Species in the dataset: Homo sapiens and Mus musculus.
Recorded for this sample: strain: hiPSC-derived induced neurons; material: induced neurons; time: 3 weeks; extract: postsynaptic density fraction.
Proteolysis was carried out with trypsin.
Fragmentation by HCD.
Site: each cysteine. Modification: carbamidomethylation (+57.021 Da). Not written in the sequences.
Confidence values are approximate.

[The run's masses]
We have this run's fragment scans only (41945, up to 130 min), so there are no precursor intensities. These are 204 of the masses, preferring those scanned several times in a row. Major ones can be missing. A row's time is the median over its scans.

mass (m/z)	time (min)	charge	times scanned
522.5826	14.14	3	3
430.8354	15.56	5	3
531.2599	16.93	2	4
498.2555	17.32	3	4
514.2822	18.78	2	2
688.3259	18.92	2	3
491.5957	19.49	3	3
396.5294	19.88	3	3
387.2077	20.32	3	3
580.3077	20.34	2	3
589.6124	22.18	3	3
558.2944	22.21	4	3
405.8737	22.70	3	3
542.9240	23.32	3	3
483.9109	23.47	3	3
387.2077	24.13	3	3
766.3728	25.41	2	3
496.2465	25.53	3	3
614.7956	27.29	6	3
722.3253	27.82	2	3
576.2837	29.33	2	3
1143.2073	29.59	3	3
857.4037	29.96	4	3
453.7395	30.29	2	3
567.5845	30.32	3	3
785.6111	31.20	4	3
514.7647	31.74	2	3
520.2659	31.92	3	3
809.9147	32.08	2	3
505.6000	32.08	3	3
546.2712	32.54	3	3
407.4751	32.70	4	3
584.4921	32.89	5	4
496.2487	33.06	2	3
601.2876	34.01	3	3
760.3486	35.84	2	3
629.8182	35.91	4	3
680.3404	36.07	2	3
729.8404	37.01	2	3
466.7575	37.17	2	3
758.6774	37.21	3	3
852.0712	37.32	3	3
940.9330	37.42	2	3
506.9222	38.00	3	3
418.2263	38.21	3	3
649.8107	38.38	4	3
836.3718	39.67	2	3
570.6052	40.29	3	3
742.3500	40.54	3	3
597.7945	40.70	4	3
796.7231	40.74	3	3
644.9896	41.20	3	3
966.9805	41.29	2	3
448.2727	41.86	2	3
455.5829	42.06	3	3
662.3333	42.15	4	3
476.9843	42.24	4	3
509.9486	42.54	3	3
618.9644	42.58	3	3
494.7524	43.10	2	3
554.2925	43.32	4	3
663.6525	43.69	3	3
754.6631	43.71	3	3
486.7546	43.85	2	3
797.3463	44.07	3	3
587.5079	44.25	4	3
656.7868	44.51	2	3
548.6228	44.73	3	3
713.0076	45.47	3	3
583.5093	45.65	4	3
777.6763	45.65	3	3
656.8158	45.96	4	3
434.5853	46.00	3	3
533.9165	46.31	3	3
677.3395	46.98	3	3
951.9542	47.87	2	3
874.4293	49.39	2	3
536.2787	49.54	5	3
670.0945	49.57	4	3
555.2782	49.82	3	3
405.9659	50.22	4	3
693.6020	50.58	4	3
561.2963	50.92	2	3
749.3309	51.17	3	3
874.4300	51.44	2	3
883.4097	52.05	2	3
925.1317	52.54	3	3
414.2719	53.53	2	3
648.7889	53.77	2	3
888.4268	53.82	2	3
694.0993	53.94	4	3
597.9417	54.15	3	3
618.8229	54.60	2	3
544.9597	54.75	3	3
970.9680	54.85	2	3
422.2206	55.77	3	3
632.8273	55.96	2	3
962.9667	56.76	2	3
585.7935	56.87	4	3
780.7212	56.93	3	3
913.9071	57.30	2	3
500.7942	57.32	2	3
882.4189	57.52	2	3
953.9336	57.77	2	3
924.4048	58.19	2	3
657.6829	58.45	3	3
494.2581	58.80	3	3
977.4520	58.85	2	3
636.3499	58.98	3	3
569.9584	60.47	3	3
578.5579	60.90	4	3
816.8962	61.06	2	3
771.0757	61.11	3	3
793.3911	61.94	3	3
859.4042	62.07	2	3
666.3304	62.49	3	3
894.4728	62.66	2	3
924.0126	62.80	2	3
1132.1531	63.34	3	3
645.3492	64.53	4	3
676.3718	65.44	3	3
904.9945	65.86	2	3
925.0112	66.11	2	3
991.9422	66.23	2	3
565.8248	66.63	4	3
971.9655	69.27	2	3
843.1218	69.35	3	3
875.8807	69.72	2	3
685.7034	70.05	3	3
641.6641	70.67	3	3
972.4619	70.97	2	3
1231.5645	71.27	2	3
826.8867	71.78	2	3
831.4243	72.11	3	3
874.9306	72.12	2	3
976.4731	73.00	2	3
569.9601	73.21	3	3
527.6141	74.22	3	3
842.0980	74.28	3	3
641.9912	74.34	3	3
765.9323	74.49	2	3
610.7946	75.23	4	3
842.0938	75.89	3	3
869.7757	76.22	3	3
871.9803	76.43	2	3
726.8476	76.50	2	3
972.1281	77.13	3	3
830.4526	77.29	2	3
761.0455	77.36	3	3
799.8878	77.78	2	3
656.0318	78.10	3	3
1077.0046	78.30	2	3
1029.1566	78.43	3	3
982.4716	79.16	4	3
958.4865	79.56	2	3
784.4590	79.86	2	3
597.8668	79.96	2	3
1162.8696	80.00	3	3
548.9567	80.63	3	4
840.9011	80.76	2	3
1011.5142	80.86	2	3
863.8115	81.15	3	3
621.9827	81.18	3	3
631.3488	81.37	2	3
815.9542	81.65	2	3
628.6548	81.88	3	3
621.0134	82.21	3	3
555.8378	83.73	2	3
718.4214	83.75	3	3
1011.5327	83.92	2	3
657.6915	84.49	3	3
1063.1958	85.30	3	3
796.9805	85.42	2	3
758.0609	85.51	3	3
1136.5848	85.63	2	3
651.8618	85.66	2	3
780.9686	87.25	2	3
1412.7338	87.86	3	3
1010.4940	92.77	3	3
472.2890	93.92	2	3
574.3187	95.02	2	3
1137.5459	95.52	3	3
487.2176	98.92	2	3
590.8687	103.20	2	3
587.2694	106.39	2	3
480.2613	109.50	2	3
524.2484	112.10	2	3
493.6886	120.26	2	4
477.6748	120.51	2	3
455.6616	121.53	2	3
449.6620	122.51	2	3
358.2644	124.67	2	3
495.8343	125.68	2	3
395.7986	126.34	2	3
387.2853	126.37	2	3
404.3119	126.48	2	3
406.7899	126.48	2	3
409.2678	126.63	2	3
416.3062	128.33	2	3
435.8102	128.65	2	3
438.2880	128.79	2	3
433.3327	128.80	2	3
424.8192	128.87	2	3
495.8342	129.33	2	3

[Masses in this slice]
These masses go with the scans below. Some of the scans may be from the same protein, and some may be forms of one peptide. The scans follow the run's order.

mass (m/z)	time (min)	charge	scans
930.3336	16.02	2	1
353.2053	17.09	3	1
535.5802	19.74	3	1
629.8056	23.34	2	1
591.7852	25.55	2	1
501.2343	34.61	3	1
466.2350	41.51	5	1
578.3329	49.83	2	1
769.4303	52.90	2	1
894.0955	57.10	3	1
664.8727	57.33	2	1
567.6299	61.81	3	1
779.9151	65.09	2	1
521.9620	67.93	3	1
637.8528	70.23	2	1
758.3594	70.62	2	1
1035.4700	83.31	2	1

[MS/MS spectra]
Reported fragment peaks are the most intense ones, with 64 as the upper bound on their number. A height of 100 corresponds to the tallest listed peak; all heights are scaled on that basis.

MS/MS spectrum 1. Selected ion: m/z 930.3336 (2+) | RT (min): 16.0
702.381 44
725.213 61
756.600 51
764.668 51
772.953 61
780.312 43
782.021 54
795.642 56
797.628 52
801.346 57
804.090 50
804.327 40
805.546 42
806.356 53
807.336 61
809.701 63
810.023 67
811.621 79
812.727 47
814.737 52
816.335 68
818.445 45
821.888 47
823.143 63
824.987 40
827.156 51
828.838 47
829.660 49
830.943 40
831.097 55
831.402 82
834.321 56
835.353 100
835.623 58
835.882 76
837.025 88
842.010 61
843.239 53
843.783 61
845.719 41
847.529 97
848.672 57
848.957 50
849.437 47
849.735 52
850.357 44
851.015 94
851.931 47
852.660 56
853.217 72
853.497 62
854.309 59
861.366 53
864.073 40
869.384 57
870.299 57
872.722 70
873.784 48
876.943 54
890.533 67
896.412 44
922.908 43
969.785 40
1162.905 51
Shortlist: no peptide assigned

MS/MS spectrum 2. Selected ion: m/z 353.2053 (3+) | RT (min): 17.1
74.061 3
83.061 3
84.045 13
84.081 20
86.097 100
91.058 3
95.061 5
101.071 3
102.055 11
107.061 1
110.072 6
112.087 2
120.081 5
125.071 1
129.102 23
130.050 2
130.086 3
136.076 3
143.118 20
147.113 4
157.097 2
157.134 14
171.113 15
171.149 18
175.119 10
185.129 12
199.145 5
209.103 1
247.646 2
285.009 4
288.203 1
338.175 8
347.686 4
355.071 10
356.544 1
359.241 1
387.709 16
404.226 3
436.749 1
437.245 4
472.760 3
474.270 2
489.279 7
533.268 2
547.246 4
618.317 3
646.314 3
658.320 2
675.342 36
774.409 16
Shortlist:
1. IAVVGEGREK (confidence 99%)
From: WD repeat-containing protein 1 (WDR1, O75083)
Fragment ions: imm(L/I) = 86.097, y6 = 675.342, y1-H2O = 129.102, AV-CO internal = 143.118, imm(K-NH3) = 84.081, VV-CO internal = 171.149, y7 = 774.409, y7^2+ = 387.709, AV internal = 171.113, a2 = 157.134, imm(E-H2O) = 84.045, b2 = 185.129, imm(E) = 102.055, y6^2+ = 338.175, y4 = 489.279, VV internal = 199.145, y1 = 147.113, y8^2+ = 437.245, y1^2+ = 74.061, y1-NH3 = 130.086, y9^2+ = 472.760, y5 = 618.317, VG internal = 157.097, y6-NH3 = 658.320, imm(R-NH3) = 112.087

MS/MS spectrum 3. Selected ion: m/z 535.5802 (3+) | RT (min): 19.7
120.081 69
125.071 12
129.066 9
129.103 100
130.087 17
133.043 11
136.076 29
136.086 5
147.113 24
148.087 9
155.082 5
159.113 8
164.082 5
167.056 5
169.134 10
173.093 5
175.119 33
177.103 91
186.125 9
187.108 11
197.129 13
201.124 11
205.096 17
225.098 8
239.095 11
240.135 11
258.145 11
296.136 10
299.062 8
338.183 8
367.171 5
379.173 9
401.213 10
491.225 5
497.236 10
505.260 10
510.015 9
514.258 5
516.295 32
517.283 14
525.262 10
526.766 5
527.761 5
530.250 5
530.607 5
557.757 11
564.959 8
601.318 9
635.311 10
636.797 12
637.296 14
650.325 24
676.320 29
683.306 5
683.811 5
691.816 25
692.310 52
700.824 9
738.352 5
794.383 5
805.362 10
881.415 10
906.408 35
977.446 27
Shortlist:
1. GFQASHATECGGQVR (confidence 99%)
From: Bone morphogenetic protein 1 (BMP1, P13497)
Fragment ions: a2 = 177.103, imm(F) = 120.081, y13-NH3^2+ = 692.310, y8 = 906.408, y1 = 175.119, y5 = 516.295, y6 = 676.320, y9 = 977.446, y13-H2O^2+ = 691.816, b2 = 205.096, y12^2+ M+1 = 637.296, y12^2+ = 636.797, y10^2+ = 557.757, imm(C(cam)) = 133.043, ASH internal = 296.136, y7 = 805.362, y13^2+ = 700.824, SH internal = 225.098, AT-H2O internal = 155.082, AT internal = 173.093, b5 = 491.225, ASHA internal = 367.171

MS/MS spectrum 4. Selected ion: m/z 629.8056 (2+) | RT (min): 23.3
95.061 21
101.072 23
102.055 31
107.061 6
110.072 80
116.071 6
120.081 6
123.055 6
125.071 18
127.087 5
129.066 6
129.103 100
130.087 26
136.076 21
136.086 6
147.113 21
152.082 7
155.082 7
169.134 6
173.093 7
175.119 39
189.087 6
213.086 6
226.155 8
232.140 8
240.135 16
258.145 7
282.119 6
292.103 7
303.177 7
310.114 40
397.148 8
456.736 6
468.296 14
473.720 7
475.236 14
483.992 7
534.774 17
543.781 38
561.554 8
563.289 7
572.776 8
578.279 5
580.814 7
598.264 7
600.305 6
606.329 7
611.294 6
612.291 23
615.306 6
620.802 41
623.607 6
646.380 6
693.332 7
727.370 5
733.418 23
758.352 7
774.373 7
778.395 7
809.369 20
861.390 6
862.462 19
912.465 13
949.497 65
Shortlist:
1. DGHSESSTLIGR (confidence 99%)
From: Bone morphogenetic protein 1 (BMP1, P13497)
Fragment ions: imm(H) = 110.072, y9 = 949.497, parent-H2O^2+ = 620.802, b3 = 310.114, y1 = 175.119, y10^2+ = 543.781, imm(E) = 102.055, y7 = 733.418, y8 = 862.462, y10-H2O^2+ = 534.774, b4 = 397.148, y2 = 232.140, b3-H2O = 292.103, y11-H2O^2+ = 563.289, y6 = 646.380, ST internal = 189.087, a3 = 282.119

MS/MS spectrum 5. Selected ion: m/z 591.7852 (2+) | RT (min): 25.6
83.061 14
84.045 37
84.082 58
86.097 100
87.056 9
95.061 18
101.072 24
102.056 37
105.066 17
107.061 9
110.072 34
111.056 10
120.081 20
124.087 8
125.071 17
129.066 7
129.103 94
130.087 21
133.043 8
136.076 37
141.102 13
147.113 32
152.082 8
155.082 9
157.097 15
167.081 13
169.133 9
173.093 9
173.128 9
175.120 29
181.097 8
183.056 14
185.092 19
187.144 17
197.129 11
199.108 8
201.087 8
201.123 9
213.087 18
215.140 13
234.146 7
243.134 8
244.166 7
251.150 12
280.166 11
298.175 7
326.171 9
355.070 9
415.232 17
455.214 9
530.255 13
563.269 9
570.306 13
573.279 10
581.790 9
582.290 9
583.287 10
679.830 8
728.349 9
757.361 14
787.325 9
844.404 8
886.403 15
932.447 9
Shortlist:
1. LEPDPAGPGDSK (confidence 75%)
From: SH2 domain-containing adapter protein D (SHD, Q96IW2), if the peptide is right
Fragment ions: imm(L/I) = 86.097, y1-H2O = 129.103, imm(K-NH3) = 84.082, imm(E-H2O) = 84.045, imm(E) = 102.056, y1 = 147.113, y1-NH3 = 130.087, a2 = 215.140, b4 = 455.214, b2 = 243.134, y2 = 234.146

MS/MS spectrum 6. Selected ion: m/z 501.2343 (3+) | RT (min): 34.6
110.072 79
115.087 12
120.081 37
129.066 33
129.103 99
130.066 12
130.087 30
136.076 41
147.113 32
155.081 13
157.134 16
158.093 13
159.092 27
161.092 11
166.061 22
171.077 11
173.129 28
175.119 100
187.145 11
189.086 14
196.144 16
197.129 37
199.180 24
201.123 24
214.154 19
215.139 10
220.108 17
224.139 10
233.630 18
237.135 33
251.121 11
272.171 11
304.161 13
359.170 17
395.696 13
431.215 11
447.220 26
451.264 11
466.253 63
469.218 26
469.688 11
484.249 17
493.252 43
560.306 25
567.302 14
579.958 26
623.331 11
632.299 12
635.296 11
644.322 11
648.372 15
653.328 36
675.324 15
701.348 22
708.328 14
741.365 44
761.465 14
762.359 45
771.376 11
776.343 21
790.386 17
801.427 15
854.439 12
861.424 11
Shortlist:
1. ECTWAISSTPGHR (confidence 90%)
From: Bone morphogenetic protein 1 (BMP1, P13497)
Fragment ions: y1 = 175.119, imm(H) = 110.072, y4 = 466.253, y7 = 741.365, imm(W) = 159.092, y4^2+ = 233.630, TWA internal = 359.170, y5 = 567.302, y1-NH3 = 158.093

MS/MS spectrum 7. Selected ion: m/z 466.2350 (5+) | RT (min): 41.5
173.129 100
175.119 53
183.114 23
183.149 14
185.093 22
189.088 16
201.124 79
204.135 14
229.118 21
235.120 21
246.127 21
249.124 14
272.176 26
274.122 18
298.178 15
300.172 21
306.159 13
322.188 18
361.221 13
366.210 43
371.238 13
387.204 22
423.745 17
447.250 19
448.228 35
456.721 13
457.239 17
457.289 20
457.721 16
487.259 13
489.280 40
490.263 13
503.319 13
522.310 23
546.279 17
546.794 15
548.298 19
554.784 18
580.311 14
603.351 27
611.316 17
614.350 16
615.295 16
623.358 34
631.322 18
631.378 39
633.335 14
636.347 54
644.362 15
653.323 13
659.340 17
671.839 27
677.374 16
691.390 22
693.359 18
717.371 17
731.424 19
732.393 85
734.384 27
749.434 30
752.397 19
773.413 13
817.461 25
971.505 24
Shortlist:
1. CLLNNADLAPHHPKDPVEMR (confidence 90%)
From: Receptor-type tyrosine-protein phosphatase S (PTPRS, Q13332)
Fragment ions: y1 = 175.119, y11^3+ = 448.228, y11^2+ = 671.839, y8 = 971.505, b3 = 387.204, a2 = 246.127, y5 = 631.322, b2 = 274.122, y9^2+ = 554.784, b5 = 615.295, y2 = 306.159

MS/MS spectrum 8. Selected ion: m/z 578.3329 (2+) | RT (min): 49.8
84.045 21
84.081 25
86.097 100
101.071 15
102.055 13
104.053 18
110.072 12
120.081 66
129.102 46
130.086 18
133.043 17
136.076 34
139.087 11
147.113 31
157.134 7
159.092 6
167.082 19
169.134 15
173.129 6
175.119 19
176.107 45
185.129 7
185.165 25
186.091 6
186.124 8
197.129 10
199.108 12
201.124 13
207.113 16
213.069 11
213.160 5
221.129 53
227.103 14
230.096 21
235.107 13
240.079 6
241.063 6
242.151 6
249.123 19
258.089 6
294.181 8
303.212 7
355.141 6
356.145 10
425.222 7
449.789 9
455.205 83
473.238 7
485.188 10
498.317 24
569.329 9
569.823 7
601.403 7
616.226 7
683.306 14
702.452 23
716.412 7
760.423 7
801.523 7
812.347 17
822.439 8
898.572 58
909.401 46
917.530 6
Shortlist:
1. CPPVTTVLIR (confidence 99%)
From: Amyloid-beta A4 precursor protein-binding family A member 1 (APBA1, Q02410)
Fragment ions: imm(L/I) = 86.097, y8 = 898.572, y9^2+ = 498.317, y6 = 702.452, a2 = 230.096, y1 = 175.119, a1 = 133.043, y8^2+ = 449.789, parent-H2O^2+ = 569.329, y5 = 601.403, y7 = 801.523, parent-NH3^2+ = 569.823, b2-H2O = 240.079, b2 = 258.089, b3 = 355.141
Looks chimeric with: FTPEEEMFK, 2+, precursor 579.26. Ions: y1 = 147.113, b2 = 249.123, y2 = 294.181, y3 = 425.222, y5 = 683.306, y6 = 812.347, y7 = 909.401

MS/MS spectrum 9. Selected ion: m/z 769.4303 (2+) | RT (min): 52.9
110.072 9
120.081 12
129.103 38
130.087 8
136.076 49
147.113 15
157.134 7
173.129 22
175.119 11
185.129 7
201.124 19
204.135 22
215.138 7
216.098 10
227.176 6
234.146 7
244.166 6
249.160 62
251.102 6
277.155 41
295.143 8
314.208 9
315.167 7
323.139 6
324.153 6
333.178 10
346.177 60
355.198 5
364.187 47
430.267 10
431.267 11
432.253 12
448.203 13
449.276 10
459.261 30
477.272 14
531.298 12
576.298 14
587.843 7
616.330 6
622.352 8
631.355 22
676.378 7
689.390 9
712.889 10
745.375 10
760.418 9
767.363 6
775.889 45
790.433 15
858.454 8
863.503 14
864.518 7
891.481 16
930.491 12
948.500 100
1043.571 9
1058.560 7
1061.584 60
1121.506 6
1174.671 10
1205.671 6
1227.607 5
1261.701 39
Shortlist:
1. LYSILGTTLKDEGK (confidence 99%)
From: WD repeat-containing protein 1 (WDR1, O75083)
Fragment ions: y9 = 948.500, a2 = 249.160, b3-H2O = 346.177, y10 = 1061.584, imm(Y) = 136.076, b3 = 364.187, b2 = 277.155, y12 = 1261.701, y1-H2O = 129.103, b4-H2O = 459.261, SI-CO internal = 173.129, y2 = 204.135, y12^2+ = 631.355, SI internal = 201.124, y8 = 891.481, y1 = 147.113, y7 = 790.433, b4 = 477.272, y5 = 576.298, y4 = 448.203, y10^2+ = 531.298, y9-H2O = 930.491, y11 = 1174.671, y13^2+ = 712.889, y3 = 333.178, a4 = 449.276, parent-H2O^2+ = 760.418, SIL internal = 314.208, y6 = 689.390, y10-H2O = 1043.571, y1-NH3 = 130.087, y12-H2O^2+ = 622.352, y3-H2O = 315.167, y11^2+ = 587.843, TL internal = 215.138, YS internal = 251.102, b11 = 1205.671, IL internal = 227.176

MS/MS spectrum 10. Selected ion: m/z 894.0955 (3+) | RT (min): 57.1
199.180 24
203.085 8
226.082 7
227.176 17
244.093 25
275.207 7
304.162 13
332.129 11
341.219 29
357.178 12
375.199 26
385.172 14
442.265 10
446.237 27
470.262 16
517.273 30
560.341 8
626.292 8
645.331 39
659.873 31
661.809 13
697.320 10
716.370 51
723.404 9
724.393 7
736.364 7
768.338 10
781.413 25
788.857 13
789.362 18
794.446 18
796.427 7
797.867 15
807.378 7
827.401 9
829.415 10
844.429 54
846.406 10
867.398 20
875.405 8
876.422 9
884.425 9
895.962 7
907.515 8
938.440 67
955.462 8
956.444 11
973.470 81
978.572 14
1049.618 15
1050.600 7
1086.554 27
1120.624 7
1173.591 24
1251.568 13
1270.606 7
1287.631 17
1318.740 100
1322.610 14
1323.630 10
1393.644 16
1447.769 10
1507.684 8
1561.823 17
Shortlist:
1. MAEIGEHVAPSEAANSLEQAQAAAER (confidence 99%)
From: Multifunctional protein CAD (CAD, P27708)
Fragment ions: y9 = 973.470, b9 = 938.440, y8 = 844.429, y7 = 716.370, y6 = 645.331, y5 = 517.273, y4 = 446.237, y10 = 1086.554, y3 = 375.199, y11 = 1173.591, b8 = 867.398, b16-H2O^2+ M+1 = 789.362, y12 = 1287.631, b14 = 1393.644, b16^2+ = 797.867, b13 = 1322.610, APSE internal = 385.172, y2 = 304.162, b13^2+ = 661.809, b16-H2O^2+ = 788.857, b12 = 1251.568, b3 = 332.129, y9-NH3 = 956.444, b14^2+ = 697.320, b7 = 768.338, y8-NH3 = 827.401, b12^2+ = 626.292, b2 = 203.085, y9-H2O = 955.462, b15 = 1507.684, y12-NH3 = 1270.606

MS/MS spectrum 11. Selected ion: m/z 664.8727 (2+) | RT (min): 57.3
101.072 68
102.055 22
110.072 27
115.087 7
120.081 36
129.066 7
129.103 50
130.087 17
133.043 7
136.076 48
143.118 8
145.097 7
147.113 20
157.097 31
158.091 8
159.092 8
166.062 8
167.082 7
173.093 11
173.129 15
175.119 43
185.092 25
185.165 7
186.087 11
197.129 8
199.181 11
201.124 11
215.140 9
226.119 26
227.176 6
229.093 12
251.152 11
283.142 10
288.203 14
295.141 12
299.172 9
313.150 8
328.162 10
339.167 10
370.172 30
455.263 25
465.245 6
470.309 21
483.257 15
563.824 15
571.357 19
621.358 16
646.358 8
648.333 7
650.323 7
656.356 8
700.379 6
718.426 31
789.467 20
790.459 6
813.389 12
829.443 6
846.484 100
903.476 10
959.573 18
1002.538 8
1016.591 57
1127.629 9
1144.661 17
Shortlist:
1. SPQGLGAFTPVVR (confidence 99%)
From: Receptor-type tyrosine-protein phosphatase S (PTPRS, Q13332)
Fragment ions: y8 = 846.484, imm(Q) = 101.072, y10 = 1016.591, y1 = 175.119, imm(F) = 120.081, y6 = 718.426, a2 = 157.097, b4 = 370.172, PQ internal = 226.119, b2 = 185.092, a5 = 455.263, y4 = 470.309, y7 = 789.467, y5 = 571.357, y9 = 959.573, y12^2+ = 621.358, y11-H2O^2+ = 563.824, b5 = 483.257, b3-H2O = 295.141, QG internal = 186.087, PQG internal = 283.142, y11-NH3 = 1127.629, QGL internal = 299.172, PV internal = 197.129, b3 = 313.150, y1-NH3 = 158.091, parent-NH3^2+ = 656.356, b2-H2O = 167.082, GA internal = 129.066, b5-H2O = 465.245

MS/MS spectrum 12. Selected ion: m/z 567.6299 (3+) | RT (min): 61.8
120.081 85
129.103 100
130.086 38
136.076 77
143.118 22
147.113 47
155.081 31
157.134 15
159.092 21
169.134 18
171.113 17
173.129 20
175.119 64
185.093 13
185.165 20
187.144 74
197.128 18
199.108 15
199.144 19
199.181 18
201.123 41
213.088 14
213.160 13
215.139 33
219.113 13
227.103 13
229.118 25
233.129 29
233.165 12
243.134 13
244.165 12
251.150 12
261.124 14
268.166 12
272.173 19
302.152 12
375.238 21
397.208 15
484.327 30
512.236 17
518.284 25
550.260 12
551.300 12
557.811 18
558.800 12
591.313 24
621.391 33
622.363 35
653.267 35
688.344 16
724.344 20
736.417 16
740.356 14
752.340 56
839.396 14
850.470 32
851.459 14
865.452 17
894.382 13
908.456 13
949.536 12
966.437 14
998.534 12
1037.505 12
Shortlist:
1. M(+15.99)RYEGVVDIFQTVK (confidence 90%)
From: Receptor-type tyrosine-protein phosphatase S (PTPRS, Q13332) (or a close relative)
Fragment ions: y1-H2O = 129.103, imm(F) = 120.081, imm(Y) = 136.076, b6 = 752.340, y1 = 147.113, y1-NH3 = 130.086, y5 = 622.363, b5 = 653.267, y7 = 850.470, a6 = 724.344, b6-CH4SO = 688.344, b8 = 966.437, y8 = 949.536

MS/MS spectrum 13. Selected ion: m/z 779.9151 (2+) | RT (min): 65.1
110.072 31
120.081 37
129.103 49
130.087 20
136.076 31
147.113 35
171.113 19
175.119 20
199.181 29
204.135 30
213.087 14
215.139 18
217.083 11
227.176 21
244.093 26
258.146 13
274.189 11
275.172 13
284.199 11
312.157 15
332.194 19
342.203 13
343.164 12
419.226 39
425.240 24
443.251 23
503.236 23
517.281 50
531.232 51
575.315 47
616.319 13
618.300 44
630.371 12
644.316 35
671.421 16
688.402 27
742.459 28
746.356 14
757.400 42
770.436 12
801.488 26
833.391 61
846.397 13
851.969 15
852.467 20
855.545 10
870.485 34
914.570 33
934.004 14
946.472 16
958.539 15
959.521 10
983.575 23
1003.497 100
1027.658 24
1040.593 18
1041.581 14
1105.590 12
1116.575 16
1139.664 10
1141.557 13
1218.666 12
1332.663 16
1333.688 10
Shortlist:
1. LLDTIGISQPQW(+31.99)R (confidence 85%)
From: Multifunctional protein CAD (CAD, P27708)
Fragment ions: y8 = 1003.497, y6 = 833.391, y4 = 618.300, a2 = 199.181, b4-H2O = 425.240, y3-H2O = 503.236, b4 = 443.251, b2 = 227.176, y1 = 175.119, y9 = 1116.575, y11 = 1332.663, y7 = 946.472, y5 = 746.356, GIS internal = 258.146, b3 = 342.203, IGI internal = 284.199

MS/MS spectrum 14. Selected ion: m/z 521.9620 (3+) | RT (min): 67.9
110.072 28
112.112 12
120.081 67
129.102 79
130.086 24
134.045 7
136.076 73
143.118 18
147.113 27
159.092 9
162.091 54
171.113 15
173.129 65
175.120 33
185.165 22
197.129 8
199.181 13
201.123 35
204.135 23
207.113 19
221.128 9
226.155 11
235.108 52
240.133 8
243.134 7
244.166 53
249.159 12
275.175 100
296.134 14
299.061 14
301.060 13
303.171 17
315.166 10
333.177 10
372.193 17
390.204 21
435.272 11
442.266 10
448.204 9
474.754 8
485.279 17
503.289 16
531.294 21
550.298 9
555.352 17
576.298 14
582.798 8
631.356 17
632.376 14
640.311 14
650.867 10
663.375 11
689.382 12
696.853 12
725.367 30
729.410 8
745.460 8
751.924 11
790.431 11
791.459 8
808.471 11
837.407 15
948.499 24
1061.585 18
Relative to scan 9, this peptide measures about 26.02 Da heavier. The peaks in common include scan 9's y4, y5, y6, y7, y9, y10, y10^2+ and y12^2+. Moved by the same mass: scan 9's b2 to 303.171, b3 to 390.204, b4 to 503.289.
Shortlist:
1. (+26.02)-LYSILGTTLKDEGK (confidence 85%)
From: WD repeat-containing protein 1 (WDR1, O75083)
Fragment ions: a2 = 275.175, y1-H2O = 129.102, imm(Y) = 136.076, y1 = 147.113, y1-NH3 = 130.086, y9 = 948.499, y2 = 204.135, b3 = 390.204, y10^2+ = 531.294, y10 = 1061.585, b2 = 303.171, b3-H2O = 372.193, y12^2+ = 631.356, b4-H2O = 485.279, b4 = 503.289, y5 = 576.298, a1 = 112.112, y6 = 689.382, y7 = 790.431, y3-H2O = 315.166, y3 = 333.177, y4 = 448.204, y9^2+ = 474.754

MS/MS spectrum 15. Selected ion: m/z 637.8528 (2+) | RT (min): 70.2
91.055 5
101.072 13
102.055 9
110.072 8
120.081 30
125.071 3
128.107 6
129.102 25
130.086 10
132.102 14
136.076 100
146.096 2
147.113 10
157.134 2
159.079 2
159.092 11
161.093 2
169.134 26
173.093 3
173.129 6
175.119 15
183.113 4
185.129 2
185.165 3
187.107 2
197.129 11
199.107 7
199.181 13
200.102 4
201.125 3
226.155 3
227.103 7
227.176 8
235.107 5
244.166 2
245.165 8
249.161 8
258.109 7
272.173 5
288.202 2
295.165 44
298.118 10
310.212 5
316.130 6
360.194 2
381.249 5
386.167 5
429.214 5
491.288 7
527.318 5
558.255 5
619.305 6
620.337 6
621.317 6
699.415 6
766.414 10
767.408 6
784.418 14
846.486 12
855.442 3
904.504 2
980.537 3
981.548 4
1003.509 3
Shortlist:
1. LLTAQEQPVYI (confidence 99%)
From: Amyloid-beta A4 precursor protein-binding family A member 1 (APBA1, Q02410)
Fragment ions: imm(Y) = 136.076, y2 = 295.165, b7 = 784.418, y1 = 132.102, a2 = 199.181, imm(Q) = 101.072, b7-H2O = 766.414, imm(E) = 102.055, b2 = 227.176, y4 = 491.288, b5 = 527.318, QEQ internal = 386.167, b4-H2O = 381.249, b3-H2O = 310.212, b9 = 980.537, PVY internal = 360.194

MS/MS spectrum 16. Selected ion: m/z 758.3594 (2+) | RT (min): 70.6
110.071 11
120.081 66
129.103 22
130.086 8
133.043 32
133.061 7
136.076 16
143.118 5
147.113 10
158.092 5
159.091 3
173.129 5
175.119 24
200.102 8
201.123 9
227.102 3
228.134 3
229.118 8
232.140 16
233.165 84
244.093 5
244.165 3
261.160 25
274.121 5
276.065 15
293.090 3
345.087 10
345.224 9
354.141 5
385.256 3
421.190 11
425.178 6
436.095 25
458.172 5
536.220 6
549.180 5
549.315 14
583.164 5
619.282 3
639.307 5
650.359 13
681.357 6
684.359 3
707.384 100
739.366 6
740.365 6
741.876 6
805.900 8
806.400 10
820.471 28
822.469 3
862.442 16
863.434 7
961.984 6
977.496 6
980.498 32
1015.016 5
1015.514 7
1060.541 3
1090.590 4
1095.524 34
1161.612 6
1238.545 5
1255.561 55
Shortlist:
1. FICDCIGTGFLGR (confidence 99%)
From: Neurexin-2 (NRXN2, Q9P2S2)
Fragment ions: y7 = 707.384, a2 = 233.165, imm(F) = 120.081, y11 = 1255.561, y10 = 1095.524, imm(C(cam)) = 133.043, y9 = 980.498, y8 = 820.471, b2 = 261.160, CDC internal = 436.095, y1 = 175.119, y2 = 232.140, CD internal = 276.065, y5 = 549.315, y6 = 650.359, b3 = 421.190, y3 = 345.224, b4 = 536.220, y1-NH3 = 158.092, IC internal = 274.121, ICDC internal = 549.180, y11-H2O^2+ = 619.282

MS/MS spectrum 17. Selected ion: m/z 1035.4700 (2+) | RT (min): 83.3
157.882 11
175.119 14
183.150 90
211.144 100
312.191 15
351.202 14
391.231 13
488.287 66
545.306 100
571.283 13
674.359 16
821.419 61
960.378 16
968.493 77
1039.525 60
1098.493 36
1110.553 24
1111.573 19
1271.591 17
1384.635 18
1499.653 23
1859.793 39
Shortlist:
1. (+26.02)-LATGSDDNCAAFFEGPPFK (confidence 85%)
From: WD repeat-containing protein 1 (WDR1, O75083)
Fragment ions: y5 = 545.306, b2 = 211.144, a2 = 183.150, y8 = 968.493, y4 = 488.287, y7 = 821.419, y9 = 1039.525, y17 = 1859.793, y10 = 1110.553, y13 = 1499.653, y12 = 1384.635, b9 = 960.378, y6 = 674.359, b3 = 312.191, b4-H2O = 351.202, b6 = 571.283, y3 = 391.231

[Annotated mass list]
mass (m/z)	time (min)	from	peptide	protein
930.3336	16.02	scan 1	unknown	-
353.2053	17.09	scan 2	IAVVGEGREK	WDR1
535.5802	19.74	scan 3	GFQASHATECGGQVR	BMP1
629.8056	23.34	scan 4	DGHSESSTLIGR	BMP1
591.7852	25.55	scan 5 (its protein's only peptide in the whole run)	LEPDPAGPGDSK (uncertain)	SHD, if the peptide is right (rests on one peptide)
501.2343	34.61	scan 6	ECTWAISSTPGHR	BMP1
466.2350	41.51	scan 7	CLLNNADLAPHHPKDPVEMR	PTPRS
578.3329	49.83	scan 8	CPPVTTVLIR	APBA1
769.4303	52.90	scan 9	LYSILGTTLKDEGK	WDR1
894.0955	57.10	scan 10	MAEIGEHVAPSEAANSLEQAQAAAER	CAD
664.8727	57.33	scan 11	SPQGLGAFTPVVR	PTPRS
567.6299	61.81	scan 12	M(+15.99)RYEGVVDIFQTVK	PTPRS (or a close relative)
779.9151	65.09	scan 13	LLDTIGISQPQW(+31.99)R	CAD
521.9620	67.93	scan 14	(+26.02)-LYSILGTTLKDEGK	WDR1
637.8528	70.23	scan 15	LLTAQEQPVYI	APBA1
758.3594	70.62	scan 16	FICDCIGTGFLGR	NRXN2
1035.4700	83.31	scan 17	(+26.02)-LATGSDDNCAAFFEGPPFK	WDR1

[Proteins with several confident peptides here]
- Scans 2, 9, 14 and 17: 3 peptides of WD repeat-containing protein 1 (WDR1, O75083). These scans cover residues 117-126, 162-180 and 471-484 of its 606 residues.
- Scans 3, 4 and 6: 3 peptides of Bone morphogenetic protein 1 (BMP1, P13497). These scans cover residues 497-508, 772-784 and 851-865 of its 986 residues.
- Scans 7, 11 and 12: 3 peptides of Receptor-type tyrosine-protein phosphatase S (PTPRS, Q13332). These scans cover residues 598-610, 1323-1342 and 1900-1913 of its 1948 residues. 1 of the peptides could also come from a close relative.
- Scans 8 and 15: 2 peptides of Amyloid-beta A4 precursor protein-binding family A member 1 (APBA1, Q02410). These scans cover residues 742-751 and 827-837 of its 837 residues.
- Scans 10 and 13: 2 peptides of Multifunctional protein CAD (CAD, P27708). These scans cover residues 522-547 and 1054-1066 of its 2225 residues.